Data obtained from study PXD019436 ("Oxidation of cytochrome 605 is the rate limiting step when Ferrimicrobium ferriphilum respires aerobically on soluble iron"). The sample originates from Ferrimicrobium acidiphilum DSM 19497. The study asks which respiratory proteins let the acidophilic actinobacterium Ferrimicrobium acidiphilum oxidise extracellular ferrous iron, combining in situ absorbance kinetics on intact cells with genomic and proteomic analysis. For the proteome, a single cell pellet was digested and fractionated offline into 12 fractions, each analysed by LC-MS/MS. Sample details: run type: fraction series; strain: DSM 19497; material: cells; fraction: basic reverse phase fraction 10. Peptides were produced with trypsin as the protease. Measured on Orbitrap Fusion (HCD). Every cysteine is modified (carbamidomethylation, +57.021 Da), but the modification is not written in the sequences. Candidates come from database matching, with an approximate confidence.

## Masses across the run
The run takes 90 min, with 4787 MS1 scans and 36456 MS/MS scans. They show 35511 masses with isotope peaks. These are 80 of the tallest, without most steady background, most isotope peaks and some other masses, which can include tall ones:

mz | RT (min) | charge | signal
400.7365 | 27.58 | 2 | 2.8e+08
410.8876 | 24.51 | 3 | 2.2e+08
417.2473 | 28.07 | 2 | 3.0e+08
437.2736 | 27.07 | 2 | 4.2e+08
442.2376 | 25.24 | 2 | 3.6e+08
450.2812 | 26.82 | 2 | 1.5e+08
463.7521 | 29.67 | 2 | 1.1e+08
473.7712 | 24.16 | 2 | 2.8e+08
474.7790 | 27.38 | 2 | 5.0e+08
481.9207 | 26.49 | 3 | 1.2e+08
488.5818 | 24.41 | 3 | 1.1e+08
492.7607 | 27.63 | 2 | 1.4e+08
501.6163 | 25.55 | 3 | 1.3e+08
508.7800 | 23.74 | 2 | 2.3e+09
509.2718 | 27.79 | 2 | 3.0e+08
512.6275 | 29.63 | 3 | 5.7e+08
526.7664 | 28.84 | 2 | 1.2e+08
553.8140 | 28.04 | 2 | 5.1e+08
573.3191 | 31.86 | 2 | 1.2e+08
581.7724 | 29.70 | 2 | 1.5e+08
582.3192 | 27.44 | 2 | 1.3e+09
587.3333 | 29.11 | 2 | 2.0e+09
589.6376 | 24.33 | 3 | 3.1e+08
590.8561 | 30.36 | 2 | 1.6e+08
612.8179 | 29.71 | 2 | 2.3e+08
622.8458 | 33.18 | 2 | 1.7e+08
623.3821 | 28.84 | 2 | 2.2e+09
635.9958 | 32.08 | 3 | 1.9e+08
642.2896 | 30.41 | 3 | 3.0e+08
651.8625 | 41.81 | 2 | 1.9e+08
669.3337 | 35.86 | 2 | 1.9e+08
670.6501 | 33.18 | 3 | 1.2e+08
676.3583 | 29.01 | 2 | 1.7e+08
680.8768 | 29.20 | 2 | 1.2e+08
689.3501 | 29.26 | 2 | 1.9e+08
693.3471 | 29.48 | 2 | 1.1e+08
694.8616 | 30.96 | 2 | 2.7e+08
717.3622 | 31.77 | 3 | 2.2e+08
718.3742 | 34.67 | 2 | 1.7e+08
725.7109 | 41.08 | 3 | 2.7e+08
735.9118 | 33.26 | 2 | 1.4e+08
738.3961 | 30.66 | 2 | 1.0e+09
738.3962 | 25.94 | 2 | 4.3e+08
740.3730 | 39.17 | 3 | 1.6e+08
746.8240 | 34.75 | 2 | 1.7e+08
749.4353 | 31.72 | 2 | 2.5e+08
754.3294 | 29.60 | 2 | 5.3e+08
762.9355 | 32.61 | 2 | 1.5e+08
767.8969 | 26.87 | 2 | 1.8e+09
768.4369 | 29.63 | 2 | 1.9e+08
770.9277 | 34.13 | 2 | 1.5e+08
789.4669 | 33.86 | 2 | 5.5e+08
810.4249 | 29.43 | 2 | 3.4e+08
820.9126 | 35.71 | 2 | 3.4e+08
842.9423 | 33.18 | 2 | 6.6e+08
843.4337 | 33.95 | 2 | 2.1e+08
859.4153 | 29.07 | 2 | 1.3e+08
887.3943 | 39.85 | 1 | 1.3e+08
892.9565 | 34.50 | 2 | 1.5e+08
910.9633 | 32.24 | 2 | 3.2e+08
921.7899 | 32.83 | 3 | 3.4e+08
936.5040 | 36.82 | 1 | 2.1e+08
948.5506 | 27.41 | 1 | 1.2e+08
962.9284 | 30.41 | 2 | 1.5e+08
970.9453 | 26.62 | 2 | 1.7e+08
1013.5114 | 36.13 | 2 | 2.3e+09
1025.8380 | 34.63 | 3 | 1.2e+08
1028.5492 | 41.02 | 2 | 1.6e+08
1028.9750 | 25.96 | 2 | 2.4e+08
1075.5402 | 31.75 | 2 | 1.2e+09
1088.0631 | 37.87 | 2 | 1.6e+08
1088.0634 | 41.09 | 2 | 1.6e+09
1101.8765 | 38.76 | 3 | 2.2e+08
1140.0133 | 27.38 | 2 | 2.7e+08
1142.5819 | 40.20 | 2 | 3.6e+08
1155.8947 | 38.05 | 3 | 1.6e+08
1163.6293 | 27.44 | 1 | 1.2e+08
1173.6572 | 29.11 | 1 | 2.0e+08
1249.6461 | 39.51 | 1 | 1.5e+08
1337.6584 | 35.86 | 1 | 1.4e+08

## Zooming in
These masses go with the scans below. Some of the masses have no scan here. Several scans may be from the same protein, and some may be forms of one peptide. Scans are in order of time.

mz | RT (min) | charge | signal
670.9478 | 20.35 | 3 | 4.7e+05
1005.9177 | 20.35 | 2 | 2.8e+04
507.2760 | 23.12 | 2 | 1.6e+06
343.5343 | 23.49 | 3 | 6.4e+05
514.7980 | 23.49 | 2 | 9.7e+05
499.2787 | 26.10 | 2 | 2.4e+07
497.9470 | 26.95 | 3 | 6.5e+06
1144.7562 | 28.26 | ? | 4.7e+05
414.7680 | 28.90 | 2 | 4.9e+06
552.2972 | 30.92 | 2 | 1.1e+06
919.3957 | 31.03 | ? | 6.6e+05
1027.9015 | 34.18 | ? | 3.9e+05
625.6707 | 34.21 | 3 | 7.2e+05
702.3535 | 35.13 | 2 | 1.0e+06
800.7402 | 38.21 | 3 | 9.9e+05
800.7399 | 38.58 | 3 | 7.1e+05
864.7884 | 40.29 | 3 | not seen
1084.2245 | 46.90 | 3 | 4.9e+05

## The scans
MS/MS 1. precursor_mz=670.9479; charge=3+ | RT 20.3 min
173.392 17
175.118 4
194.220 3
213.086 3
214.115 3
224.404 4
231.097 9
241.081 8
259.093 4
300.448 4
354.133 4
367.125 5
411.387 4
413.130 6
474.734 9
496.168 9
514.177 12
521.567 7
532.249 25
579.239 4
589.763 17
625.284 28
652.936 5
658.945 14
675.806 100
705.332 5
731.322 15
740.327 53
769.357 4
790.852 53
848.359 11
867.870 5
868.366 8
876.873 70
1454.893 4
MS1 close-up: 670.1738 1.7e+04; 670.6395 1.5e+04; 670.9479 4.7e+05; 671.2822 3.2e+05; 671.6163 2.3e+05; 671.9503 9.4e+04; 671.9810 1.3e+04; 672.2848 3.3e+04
Peaks accounted for: y1 175.12, y6 705.33, y8++ 474.73, y9++ 532.25, y10++ 589.76, y11++ 625.28, y12++ 675.81, y13++ 740.33, y14++ 790.85, y15++ 848.36, y16++ 876.87, b2 259.09, y13-H2O++ 731.32, y16-H2O++ 867.87, y16-NH3++ 868.37, b2-H2O 241.08, b4-H2O 413.13, b5-H2O 514.18, a2 231.10
Candidates, best first:
#1 EEGDTETADDRSPNFGDR (confidence 99%)
From: Magnesium-chelatase 38 kDa subunit (bchI2, A0A0D8FRT8)

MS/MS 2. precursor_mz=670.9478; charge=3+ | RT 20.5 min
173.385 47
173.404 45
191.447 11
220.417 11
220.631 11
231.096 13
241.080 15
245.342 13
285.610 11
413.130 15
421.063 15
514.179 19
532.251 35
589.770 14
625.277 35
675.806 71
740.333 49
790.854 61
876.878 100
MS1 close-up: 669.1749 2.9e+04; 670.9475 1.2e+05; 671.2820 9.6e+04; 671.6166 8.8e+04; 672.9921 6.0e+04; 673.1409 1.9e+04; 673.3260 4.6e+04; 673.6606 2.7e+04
Same precursor as scan 1 and at about the same time. Recurring here: that scan's y9++, y10++, y11++, y12++, y13++, y14++ and y16++.
Peaks accounted for: y9++ 532.25, y10++ 589.77, y11++ 625.28, y12++ 675.81, y13++ 740.33, y14++ 790.85, y16++ 876.88, b2-H2O 241.08, b4-H2O 413.13, b5-H2O 514.18, a2 231.10
Candidates, best first:
#1 EEGDTETADDRSPNFGDR (confidence 90%)
From: Magnesium-chelatase 38 kDa subunit (bchI2, A0A0D8FRT8)

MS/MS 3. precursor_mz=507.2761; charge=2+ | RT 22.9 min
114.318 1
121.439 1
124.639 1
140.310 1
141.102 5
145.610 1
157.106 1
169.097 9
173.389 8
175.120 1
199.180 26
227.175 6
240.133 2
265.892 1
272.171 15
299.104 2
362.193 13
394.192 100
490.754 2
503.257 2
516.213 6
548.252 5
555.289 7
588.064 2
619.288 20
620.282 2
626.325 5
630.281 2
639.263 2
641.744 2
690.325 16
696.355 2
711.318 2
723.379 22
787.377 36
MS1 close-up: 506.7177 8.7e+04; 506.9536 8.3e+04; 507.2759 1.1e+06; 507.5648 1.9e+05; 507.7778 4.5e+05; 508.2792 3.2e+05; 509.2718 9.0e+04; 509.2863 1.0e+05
Peaks accounted for: y1 175.12, y2 272.17, y4 548.25, y5 619.29, y6 690.33, y7 787.38, y7++ 394.19, b2 227.18, y5-CH4SO 555.29, y6-CH4SO 626.33, y7-CH4SO 723.38, y7-CH4SO++ 362.19, a2 199.18, int(PA-CO) 141.10, int(PA) 169.10, int(PAA) 240.13, int(PAAM(ox)E) 516.21
Candidates, best first:
#1 LIPAAM(ox)EPR (confidence 99%)
From: Carbon monoxide dehydrogenase large chain (cutL1, A0A0D8FW69)

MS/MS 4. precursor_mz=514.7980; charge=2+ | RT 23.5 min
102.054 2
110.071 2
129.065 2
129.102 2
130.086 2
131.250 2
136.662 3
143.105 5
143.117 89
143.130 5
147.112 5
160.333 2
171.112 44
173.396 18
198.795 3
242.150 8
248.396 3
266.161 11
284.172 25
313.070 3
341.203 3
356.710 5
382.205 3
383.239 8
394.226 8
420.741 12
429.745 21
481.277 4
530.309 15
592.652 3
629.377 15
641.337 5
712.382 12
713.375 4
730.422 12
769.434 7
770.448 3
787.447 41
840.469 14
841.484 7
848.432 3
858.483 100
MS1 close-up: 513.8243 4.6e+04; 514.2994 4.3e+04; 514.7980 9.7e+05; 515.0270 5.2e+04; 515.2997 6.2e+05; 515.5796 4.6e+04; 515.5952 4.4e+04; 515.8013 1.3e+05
Peaks accounted for: y1 147.11, y2 284.17, y3 383.24, y4 530.31, y5 629.38, y6 730.42, y7 787.45, y7++ 394.23, y8 858.48, y8++ 429.75, b2 171.11, b3 242.15, y1-H2O 129.10, y1-NH3 130.09, y2-H2O 266.16, y6-H2O++ 356.71, y7-H2O 769.43, y8-H2O 840.47, y8-H2O++ 420.74, b5-H2O 382.21, b6-H2O 481.28, a2 143.12, int(AG) 129.07, Imm-H 110.07
Candidates, best first:
#1 GIAGTVFVHK (confidence 99%)
From: PTS-dependent dihydroxyacetone kinase, dihydroxyacetone-binding subunit DhaK (dhaK, A0A0D8FPZ4)

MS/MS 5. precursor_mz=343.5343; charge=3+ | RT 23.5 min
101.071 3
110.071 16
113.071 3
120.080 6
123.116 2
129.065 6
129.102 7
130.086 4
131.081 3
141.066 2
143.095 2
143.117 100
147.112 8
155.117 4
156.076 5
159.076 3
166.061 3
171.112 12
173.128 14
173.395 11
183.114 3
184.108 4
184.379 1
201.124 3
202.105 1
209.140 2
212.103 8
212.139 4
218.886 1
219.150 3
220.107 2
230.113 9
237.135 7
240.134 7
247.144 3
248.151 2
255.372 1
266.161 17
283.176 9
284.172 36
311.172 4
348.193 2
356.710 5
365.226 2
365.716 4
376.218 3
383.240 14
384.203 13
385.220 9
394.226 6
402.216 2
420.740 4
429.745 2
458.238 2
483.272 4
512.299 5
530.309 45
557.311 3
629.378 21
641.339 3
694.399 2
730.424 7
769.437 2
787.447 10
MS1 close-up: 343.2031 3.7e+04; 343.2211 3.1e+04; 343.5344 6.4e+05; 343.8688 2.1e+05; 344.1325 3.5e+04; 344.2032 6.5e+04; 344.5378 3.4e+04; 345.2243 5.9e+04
The same neutral mass as scan 4, at another charge and at about the same time. The peaks in common include scan 4's y2, y3, y4, y5, y6, y7, y7++ and y8++.
Peaks accounted for: y1 147.11, y2 284.17, y3 383.24, y4 530.31, y5 629.38, y6 730.42, y6++ 365.72, y7 787.45, y7++ 394.23, y8++ 429.75, b2 171.11, y1-H2O 129.10, y1-NH3 130.09, y2-H2O 266.16, y3-H2O 365.23, y4-H2O 512.30, y6-H2O++ 356.71, y7-H2O 769.44, y7-H2O++ 385.22, y8-H2O++ 420.74, a2 143.12, int(AG-CO) 101.07, int(AG) 129.07, int(GT-CO) 131.08, int(GT-H2O) 141.07, int(GT) 159.08, int(TV-CO) 173.13, int(TV-H2O) 183.11, int(TV) 201.12, int(VH-CO) 209.14, int(AGT-H2O) 212.10, int(VF-CO) 219.15, int(AGT) 230.11, int(VH) 237.14, int(VF) 247.14, int(TVF) 348.19, int(FVH) 384.20, int(VFVH) 483.27, Imm-H 110.07, Imm-F 120.08
Candidates, best first:
#1 GIAGTVFVHK (confidence 99%)
From: PTS-dependent dihydroxyacetone kinase, dihydroxyacetone-binding subunit DhaK (dhaK, A0A0D8FPZ4)

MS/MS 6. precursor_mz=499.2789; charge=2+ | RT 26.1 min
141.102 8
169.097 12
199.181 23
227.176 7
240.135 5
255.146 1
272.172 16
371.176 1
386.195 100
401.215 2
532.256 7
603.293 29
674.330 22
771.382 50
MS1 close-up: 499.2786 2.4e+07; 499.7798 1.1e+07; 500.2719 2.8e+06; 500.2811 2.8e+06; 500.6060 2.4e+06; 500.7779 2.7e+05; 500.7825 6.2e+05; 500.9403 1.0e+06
Compared with scan 3, the neutral mass is about 15.99 Da lighter. Shared peaks include that scan's b2 and y2. Shifted by that mass, divided by the ion's charge: that scan's y4 to 532.26, y5 to 603.29, y6 to 674.33, y7 to 771.38, y7++ to 386.20.
Peaks accounted for: y2 272.17, y3 401.22, y4 532.26, y5 603.29, y6 674.33, y7 771.38, y7++ 386.20, b2 227.18, y2-NH3 255.15, a2 199.18, int(PA-CO) 141.10, int(PA) 169.10, int(PAA) 240.14, int(PAAM) 371.18
Candidates, best first:
#1 LIPAAMEPR (confidence 99%)
From: Carbon monoxide dehydrogenase large chain (cutL1, A0A0D8FW69)

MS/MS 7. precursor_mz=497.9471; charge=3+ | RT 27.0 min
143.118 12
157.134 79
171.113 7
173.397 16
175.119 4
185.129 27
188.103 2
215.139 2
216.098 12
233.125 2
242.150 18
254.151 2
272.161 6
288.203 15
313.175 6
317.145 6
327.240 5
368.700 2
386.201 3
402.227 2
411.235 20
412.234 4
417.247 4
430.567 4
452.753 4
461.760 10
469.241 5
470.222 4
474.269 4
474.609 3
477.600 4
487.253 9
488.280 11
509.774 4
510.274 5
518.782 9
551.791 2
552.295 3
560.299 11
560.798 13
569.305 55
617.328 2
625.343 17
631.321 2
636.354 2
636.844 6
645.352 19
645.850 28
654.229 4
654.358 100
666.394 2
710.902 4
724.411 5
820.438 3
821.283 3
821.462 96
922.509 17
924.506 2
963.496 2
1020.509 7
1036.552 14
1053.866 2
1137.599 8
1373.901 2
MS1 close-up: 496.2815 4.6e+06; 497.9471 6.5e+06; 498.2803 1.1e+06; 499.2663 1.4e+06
Peaks accounted for: y1 175.12, y2 288.20, y3 417.25, y4 488.28, y5 625.34, y5++ 313.18, y6 724.41, y7 821.46, y7++ 411.24, y8 922.51, y8++ 461.76, y9 1036.55, y9++ 518.78, y10 1137.60, y10++ 569.31, y12++ 654.36, y13++ 710.90, y13+++ 474.27, b2 185.13, b3 242.15, y7-H2O++ 402.23, y8-H2O++ 452.75, y9-H2O++ 509.77, y10-H2O++ 560.30, y11-NH3++ 617.33, y12-H2O++ 645.35, y12-NH3++ 645.85, a2 157.13, int(LG-CO) 143.12, int(LG) 171.11, int(TN-CO) 188.10, int(LT) 215.14, int(TN) 216.10, int(GLT-H2O) 254.15, int(GLT) 272.16, int(TNT) 317.15, int(GLTN) 386.20, y9-H2O++ M+1 510.27, y10-H2O++ M+1 560.80
Candidates, best first:
#1 ALGLTNTPVHAELR (confidence 99%)
From: Alanine-anticapsin ligase BacD (bacD, A0A0D8FU56)

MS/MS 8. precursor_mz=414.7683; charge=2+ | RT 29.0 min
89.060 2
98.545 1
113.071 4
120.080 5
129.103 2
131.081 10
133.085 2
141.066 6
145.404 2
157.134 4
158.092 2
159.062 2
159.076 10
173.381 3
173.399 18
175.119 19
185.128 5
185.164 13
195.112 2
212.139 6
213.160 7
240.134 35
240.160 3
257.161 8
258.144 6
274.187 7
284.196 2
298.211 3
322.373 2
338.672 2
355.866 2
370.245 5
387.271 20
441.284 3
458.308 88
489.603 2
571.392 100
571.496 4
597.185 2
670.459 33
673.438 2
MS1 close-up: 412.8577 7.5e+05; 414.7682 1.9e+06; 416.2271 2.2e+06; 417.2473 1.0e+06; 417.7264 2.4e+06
Peaks accounted for: y1 175.12, y2 274.19, y3 387.27, y4 458.31, y5 571.39, y6 670.46, b2 159.08, b3 258.14, y1-NH3 158.09, y2-NH3 257.16, y3-NH3 370.25, y4-NH3 441.28, b2-H2O 141.07, b3-H2O 240.13, a2 131.08, int(LA-CO) 157.13, int(LA) 185.13, int(VL-CO) 185.16, int(VL) 213.16, int(VLA) 284.20, int(LAL) 298.21
Candidates, best first:
#1 GTVLALVR (confidence 99%)
From: Acyl-CoA dehydrogenase (acdA1, A0A0D8FY89)

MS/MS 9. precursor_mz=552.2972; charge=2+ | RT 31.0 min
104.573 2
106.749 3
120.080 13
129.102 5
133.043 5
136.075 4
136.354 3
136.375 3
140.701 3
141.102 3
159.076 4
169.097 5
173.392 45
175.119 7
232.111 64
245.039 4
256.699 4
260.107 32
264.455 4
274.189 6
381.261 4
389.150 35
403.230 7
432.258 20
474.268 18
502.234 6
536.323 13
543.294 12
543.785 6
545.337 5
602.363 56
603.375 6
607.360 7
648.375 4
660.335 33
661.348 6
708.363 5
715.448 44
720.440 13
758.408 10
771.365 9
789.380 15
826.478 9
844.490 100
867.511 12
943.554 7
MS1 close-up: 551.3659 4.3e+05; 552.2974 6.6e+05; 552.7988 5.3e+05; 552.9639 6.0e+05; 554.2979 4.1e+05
Peaks accounted for: y1 175.12, y4 432.26, y5 545.34, y6 602.36, y7 715.45, y8 844.49, y9 943.55, b2 260.11, b3 389.15, b4 502.23, y8-H2O 826.48, a1 133.04, a2 232.11, prec-H2O++ 543.29, prec-NH3++ 543.79
Candidates, best first:
#1 CVELGIGSLR (confidence 99%)
From: Magnesium-chelatase 38 kDa subunit (bchI2, A0A0D8FRT8)
Likely interfering peptide: IATHILAFEGEAEVR, 3+, precursor 552.63. Ions: y2 274.19, y3 403.23, y4 474.27, b5 536.32, y6 660.34, b7 720.44, y7 789.38, b8 867.51

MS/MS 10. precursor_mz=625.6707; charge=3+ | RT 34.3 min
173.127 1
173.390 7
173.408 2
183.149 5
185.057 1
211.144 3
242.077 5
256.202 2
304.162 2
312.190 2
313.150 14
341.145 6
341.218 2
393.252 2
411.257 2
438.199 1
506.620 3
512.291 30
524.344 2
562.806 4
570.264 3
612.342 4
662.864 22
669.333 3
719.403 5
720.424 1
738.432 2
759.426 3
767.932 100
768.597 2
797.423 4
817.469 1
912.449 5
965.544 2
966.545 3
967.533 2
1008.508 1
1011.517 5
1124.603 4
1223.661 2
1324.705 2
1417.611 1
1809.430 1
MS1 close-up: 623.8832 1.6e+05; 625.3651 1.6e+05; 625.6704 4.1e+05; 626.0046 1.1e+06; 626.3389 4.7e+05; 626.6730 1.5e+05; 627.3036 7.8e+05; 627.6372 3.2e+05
Peaks accounted for: y2 304.16, y4 570.26, y5 669.33, y6 797.42, y7 912.45, y8 1011.52, y9 1124.60, y9++ 562.81, y10 1223.66, y10++ 612.34, y11 1324.71, y11++ 662.86, y12++ 719.40, y13++ 767.93, y14++ 817.47, b2 185.06, b3 242.08, b4 341.15, b5 438.20, y13-NH3++ 759.43, a4 313.15, int(PI-CO) 183.15, int(PI) 211.14, int(PIT) 312.19, int(VPIT) 411.26, int(PITVL) 524.34
Candidates, best first:
#1 SN(-nh3)GVPITVLVDKVHEER (confidence 70%)
From: Carbamoyl phosphate synthase large chain (carB, A0A0D8FSU5), if the peptide is right

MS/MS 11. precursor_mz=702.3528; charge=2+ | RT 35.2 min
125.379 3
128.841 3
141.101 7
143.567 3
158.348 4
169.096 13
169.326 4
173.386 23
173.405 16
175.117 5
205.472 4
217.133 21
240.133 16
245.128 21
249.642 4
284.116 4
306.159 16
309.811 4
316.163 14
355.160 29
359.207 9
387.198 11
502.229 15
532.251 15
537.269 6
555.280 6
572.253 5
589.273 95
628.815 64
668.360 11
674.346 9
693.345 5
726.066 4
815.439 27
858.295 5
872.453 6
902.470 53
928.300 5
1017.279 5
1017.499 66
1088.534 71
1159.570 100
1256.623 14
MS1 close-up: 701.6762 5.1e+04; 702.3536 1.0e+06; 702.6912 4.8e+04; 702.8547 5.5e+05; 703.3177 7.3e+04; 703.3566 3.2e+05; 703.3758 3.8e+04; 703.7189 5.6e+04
Peaks accounted for: y1 175.12, y2 306.16, y4 532.25, y5 589.27, y8 902.47, y9 1017.50, y10 1088.53, y11 1159.57, y12 1256.62, y12++ 628.82, b2 245.13, b3 316.16, b4 387.20, b5 502.23, b9 872.45, y5-NH3 572.25, a2 217.13, a4 359.21, prec-H2O++ 693.35, int(PA-CO) 141.10, int(PA) 169.10, int(PAA) 240.13, int(PAAD) 355.16
Candidates, best first:
#1 FPAADSLLGPEMR (confidence 99%)
From: Carbamoyl phosphate synthase large chain (carB, A0A0D8FSU5)

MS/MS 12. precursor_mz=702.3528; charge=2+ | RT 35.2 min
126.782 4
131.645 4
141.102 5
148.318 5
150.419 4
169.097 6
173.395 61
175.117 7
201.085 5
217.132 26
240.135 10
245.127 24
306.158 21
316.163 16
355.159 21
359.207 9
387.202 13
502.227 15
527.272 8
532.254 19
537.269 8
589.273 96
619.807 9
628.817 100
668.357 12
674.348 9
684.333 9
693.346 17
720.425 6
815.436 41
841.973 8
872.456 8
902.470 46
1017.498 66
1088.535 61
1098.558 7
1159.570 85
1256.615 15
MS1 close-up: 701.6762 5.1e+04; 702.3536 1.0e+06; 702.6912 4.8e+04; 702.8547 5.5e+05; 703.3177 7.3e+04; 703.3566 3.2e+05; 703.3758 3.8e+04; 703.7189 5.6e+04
The same precursor as scan 11 and at about the same time. Recurring here: scan 11's y4, y5, y8, y9, y10, y11, y12 and y12++.
Peaks accounted for: y1 175.12, y2 306.16, y4 532.25, y5 589.27, y8 902.47, y9 1017.50, y10 1088.54, y11 1159.57, y12 1256.62, y12++ 628.82, b2 245.13, b3 316.16, b4 387.20, b5 502.23, b8 815.44, b9 872.46, b11 1098.56, y12-H2O++ 619.81, b7-H2O 684.33, a2 217.13, a4 359.21, prec-H2O++ 693.35, int(PA-CO) 141.10, int(PA) 169.10, int(PAA) 240.14, int(PAAD) 355.16
Candidates, best first:
#1 FPAADSLLGPEMR (confidence 99%)
From: Carbamoyl phosphate synthase large chain (carB, A0A0D8FSU5)

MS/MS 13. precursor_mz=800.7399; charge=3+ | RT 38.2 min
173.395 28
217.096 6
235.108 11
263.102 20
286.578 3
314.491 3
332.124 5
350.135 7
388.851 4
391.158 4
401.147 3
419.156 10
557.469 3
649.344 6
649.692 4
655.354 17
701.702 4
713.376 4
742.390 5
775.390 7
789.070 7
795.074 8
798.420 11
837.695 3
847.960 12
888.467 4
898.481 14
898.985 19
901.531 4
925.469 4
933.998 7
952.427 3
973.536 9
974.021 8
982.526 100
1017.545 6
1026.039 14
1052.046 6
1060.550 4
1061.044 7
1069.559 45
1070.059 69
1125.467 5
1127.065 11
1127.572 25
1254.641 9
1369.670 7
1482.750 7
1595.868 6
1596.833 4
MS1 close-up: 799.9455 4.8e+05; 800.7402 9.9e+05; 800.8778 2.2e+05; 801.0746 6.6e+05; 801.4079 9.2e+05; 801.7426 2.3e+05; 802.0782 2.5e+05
Peaks accounted for: y6 775.39, y7 888.47, y10 1254.64, y11 1369.67, y12 1482.75, y13++ 798.42, y14++ 847.96, y15++ 898.48, y16++ 934.00, y17++ 982.53, y18++ 1026.04, y19++ 1069.56, y19+++ 713.38, y20++ 1127.07, b2 263.10, b3 350.14, y17-NH3++ 974.02, y19-H2O++ 1060.55, y19-NH3++ 1061.04, b3-H2O 332.12, b4-H2O 419.16, a2 235.11, y15++ M+1 898.99, y19++ M+1 1070.06, y20++ M+1 1127.57
Candidates, best first:
#1 FDSSPATVILDHTQLQ(deam)QLTER (confidence 50%)
#2 FDSSPATVILDHTQLQQ(deam)LTER (confidence 45%)
The fragments leave the site open.
From: Acyl-CoA dehydrogenase (acdA1, A0A0D8FY89)

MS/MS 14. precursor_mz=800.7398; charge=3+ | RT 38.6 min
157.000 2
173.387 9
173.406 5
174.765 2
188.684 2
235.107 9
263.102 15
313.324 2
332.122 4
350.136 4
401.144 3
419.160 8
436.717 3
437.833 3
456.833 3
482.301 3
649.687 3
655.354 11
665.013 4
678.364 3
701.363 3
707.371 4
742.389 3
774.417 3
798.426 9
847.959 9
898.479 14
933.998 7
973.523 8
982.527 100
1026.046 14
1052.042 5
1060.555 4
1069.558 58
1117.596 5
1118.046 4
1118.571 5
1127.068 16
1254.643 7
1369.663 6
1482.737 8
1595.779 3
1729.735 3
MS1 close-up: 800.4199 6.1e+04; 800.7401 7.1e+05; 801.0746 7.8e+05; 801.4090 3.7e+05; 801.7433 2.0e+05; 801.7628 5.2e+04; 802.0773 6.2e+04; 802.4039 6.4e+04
Peaks accounted for: y6 774.42, y9 1117.60, y10 1254.64, y11 1369.66, y12 1482.74, y13++ 798.43, y14++ 847.96, y15++ 898.48, y16++ 934.00, y17++ 982.53, y18++ 1026.05, y19++ 1069.56, y20++ 1127.07, b2 263.10, b3 350.14, y17-H2O++ 973.52, y19-H2O++ 1060.56, y20-NH3++ 1118.57, b3-H2O 332.12, b4-H2O 419.16, a2 235.11, int(PATVI) 482.30
Candidates, best first:
#1 FDSSPATVILDHTQ(deam)LQQLTER (confidence 80%)
#2 FDSSPATVILDHTQLQ(deam)QLTER (confidence 5%)
#3 FDSSPATVILDHTQLQQ(deam)LTER (confidence 5%)
The fragments leave the site open.
From: Acyl-CoA dehydrogenase (acdA1, A0A0D8FY89)

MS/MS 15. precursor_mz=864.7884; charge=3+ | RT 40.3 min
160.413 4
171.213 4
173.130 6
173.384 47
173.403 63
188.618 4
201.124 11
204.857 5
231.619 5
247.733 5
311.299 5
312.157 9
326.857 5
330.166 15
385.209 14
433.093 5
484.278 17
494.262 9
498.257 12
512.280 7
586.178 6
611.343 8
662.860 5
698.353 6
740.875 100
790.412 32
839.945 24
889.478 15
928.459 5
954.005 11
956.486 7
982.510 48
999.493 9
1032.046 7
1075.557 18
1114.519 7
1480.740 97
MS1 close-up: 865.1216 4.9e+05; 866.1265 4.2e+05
Peaks accounted for: y8 928.46, y9 999.49, y10 1114.52, y14 1480.74, y14++ 740.88, y15++ 790.41, y16++ 839.95, y17++ 889.48, y18++ 954.01, y19++ 982.51, y20++ 1032.05, y21++ 1075.56, b2 201.12, b3 330.17, b3-H2O 312.16, b5-H2O 512.28, b6-H2O 611.34, a2 173.13, int(VGEV) 385.21
Candidates, best first:
#1 SLELSVGEVVVPGIVDASHAEQ(deam)LSR (confidence 85%)
From: DUF3501 family protein (FEAC_15370, A0A0D8FU05)

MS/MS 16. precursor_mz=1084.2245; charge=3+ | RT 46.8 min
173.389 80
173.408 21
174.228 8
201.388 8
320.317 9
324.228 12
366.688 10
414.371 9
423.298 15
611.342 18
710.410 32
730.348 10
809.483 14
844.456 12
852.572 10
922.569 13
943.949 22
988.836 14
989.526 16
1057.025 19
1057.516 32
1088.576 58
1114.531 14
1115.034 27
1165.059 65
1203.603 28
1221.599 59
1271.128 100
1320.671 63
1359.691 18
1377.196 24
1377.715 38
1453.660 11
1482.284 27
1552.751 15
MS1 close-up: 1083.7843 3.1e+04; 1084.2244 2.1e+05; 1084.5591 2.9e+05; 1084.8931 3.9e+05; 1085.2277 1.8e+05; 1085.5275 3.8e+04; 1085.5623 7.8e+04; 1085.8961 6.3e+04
Peaks accounted for: y8 844.46, y10 1088.58, y11 1203.60, y13 1359.69, y20++ 1057.03, y21++ 1114.53, y22++ 1165.06, y23++ 1221.60, y24++ 1271.13, y25++ 1320.67, y28++ 1482.28, b6 611.34, b7 710.41, b8 809.48, b9 922.57, int(PLL) 324.23, int(PLLV) 423.30, y21++ M+1 1115.03
Candidates, best first:
#1 GTEPLLVVLTDARPNEADGVDPFVAALDEAR (confidence 90%)
From: Magnesium-chelatase 38 kDa subunit (bchI2, A0A0D8FRT8)

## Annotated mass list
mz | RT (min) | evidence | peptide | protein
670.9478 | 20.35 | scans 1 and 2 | EEGDTETADDRSPNFGDR | bchI2
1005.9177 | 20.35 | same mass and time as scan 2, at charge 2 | EEGDTETADDRSPNFGDR | bchI2
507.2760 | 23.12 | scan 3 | LIPAAM(ox)EPR | cutL1
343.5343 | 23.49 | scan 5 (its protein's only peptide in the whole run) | GIAGTVFVHK | dhaK (rests on one peptide)
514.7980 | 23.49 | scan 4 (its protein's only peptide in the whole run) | GIAGTVFVHK | dhaK (rests on one peptide)
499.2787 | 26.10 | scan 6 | LIPAAMEPR | cutL1
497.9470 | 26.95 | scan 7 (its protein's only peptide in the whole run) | ALGLTNTPVHAELR | bacD (rests on one peptide)
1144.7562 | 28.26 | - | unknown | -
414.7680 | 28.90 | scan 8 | GTVLALVR | acdA1
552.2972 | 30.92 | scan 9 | CVELGIGSLR | bchI2
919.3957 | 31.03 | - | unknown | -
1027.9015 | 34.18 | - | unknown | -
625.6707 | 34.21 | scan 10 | SN(-nh3)GVPITVLVDKVHEER (uncertain) | carB, if the peptide is right
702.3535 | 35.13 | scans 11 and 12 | FPAADSLLGPEMR | carB
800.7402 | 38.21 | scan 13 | FDSSPATVILDHTQLQ(deam)QLTER (site uncertain) | acdA1
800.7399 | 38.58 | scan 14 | FDSSPATVILDHTQ(deam)LQQLTER (site uncertain) | acdA1
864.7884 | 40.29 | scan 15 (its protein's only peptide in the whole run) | SLELSVGEVVVPGIVDASHAEQ(deam)LSR | DUF3501 family protein (A0A0D8FU05) (rests on one peptide)
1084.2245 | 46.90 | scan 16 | GTEPLLVVLTDARPNEADGVDPFVAALDEAR | bchI2

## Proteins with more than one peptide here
- Scans 1, 2, 9 and 16: 3 peptides of Magnesium-chelatase 38 kDa subunit (bchI2, A0A0D8FRT8). These scans cover residues 232-241, 326-343 and 502-532 of its 573 residues.
- Scans 8, 13 and 14: 2 peptides of Acyl-CoA dehydrogenase (acdA1, A0A0D8FY89). These scans cover residues 176-183 and 208-228 of its 373 residues.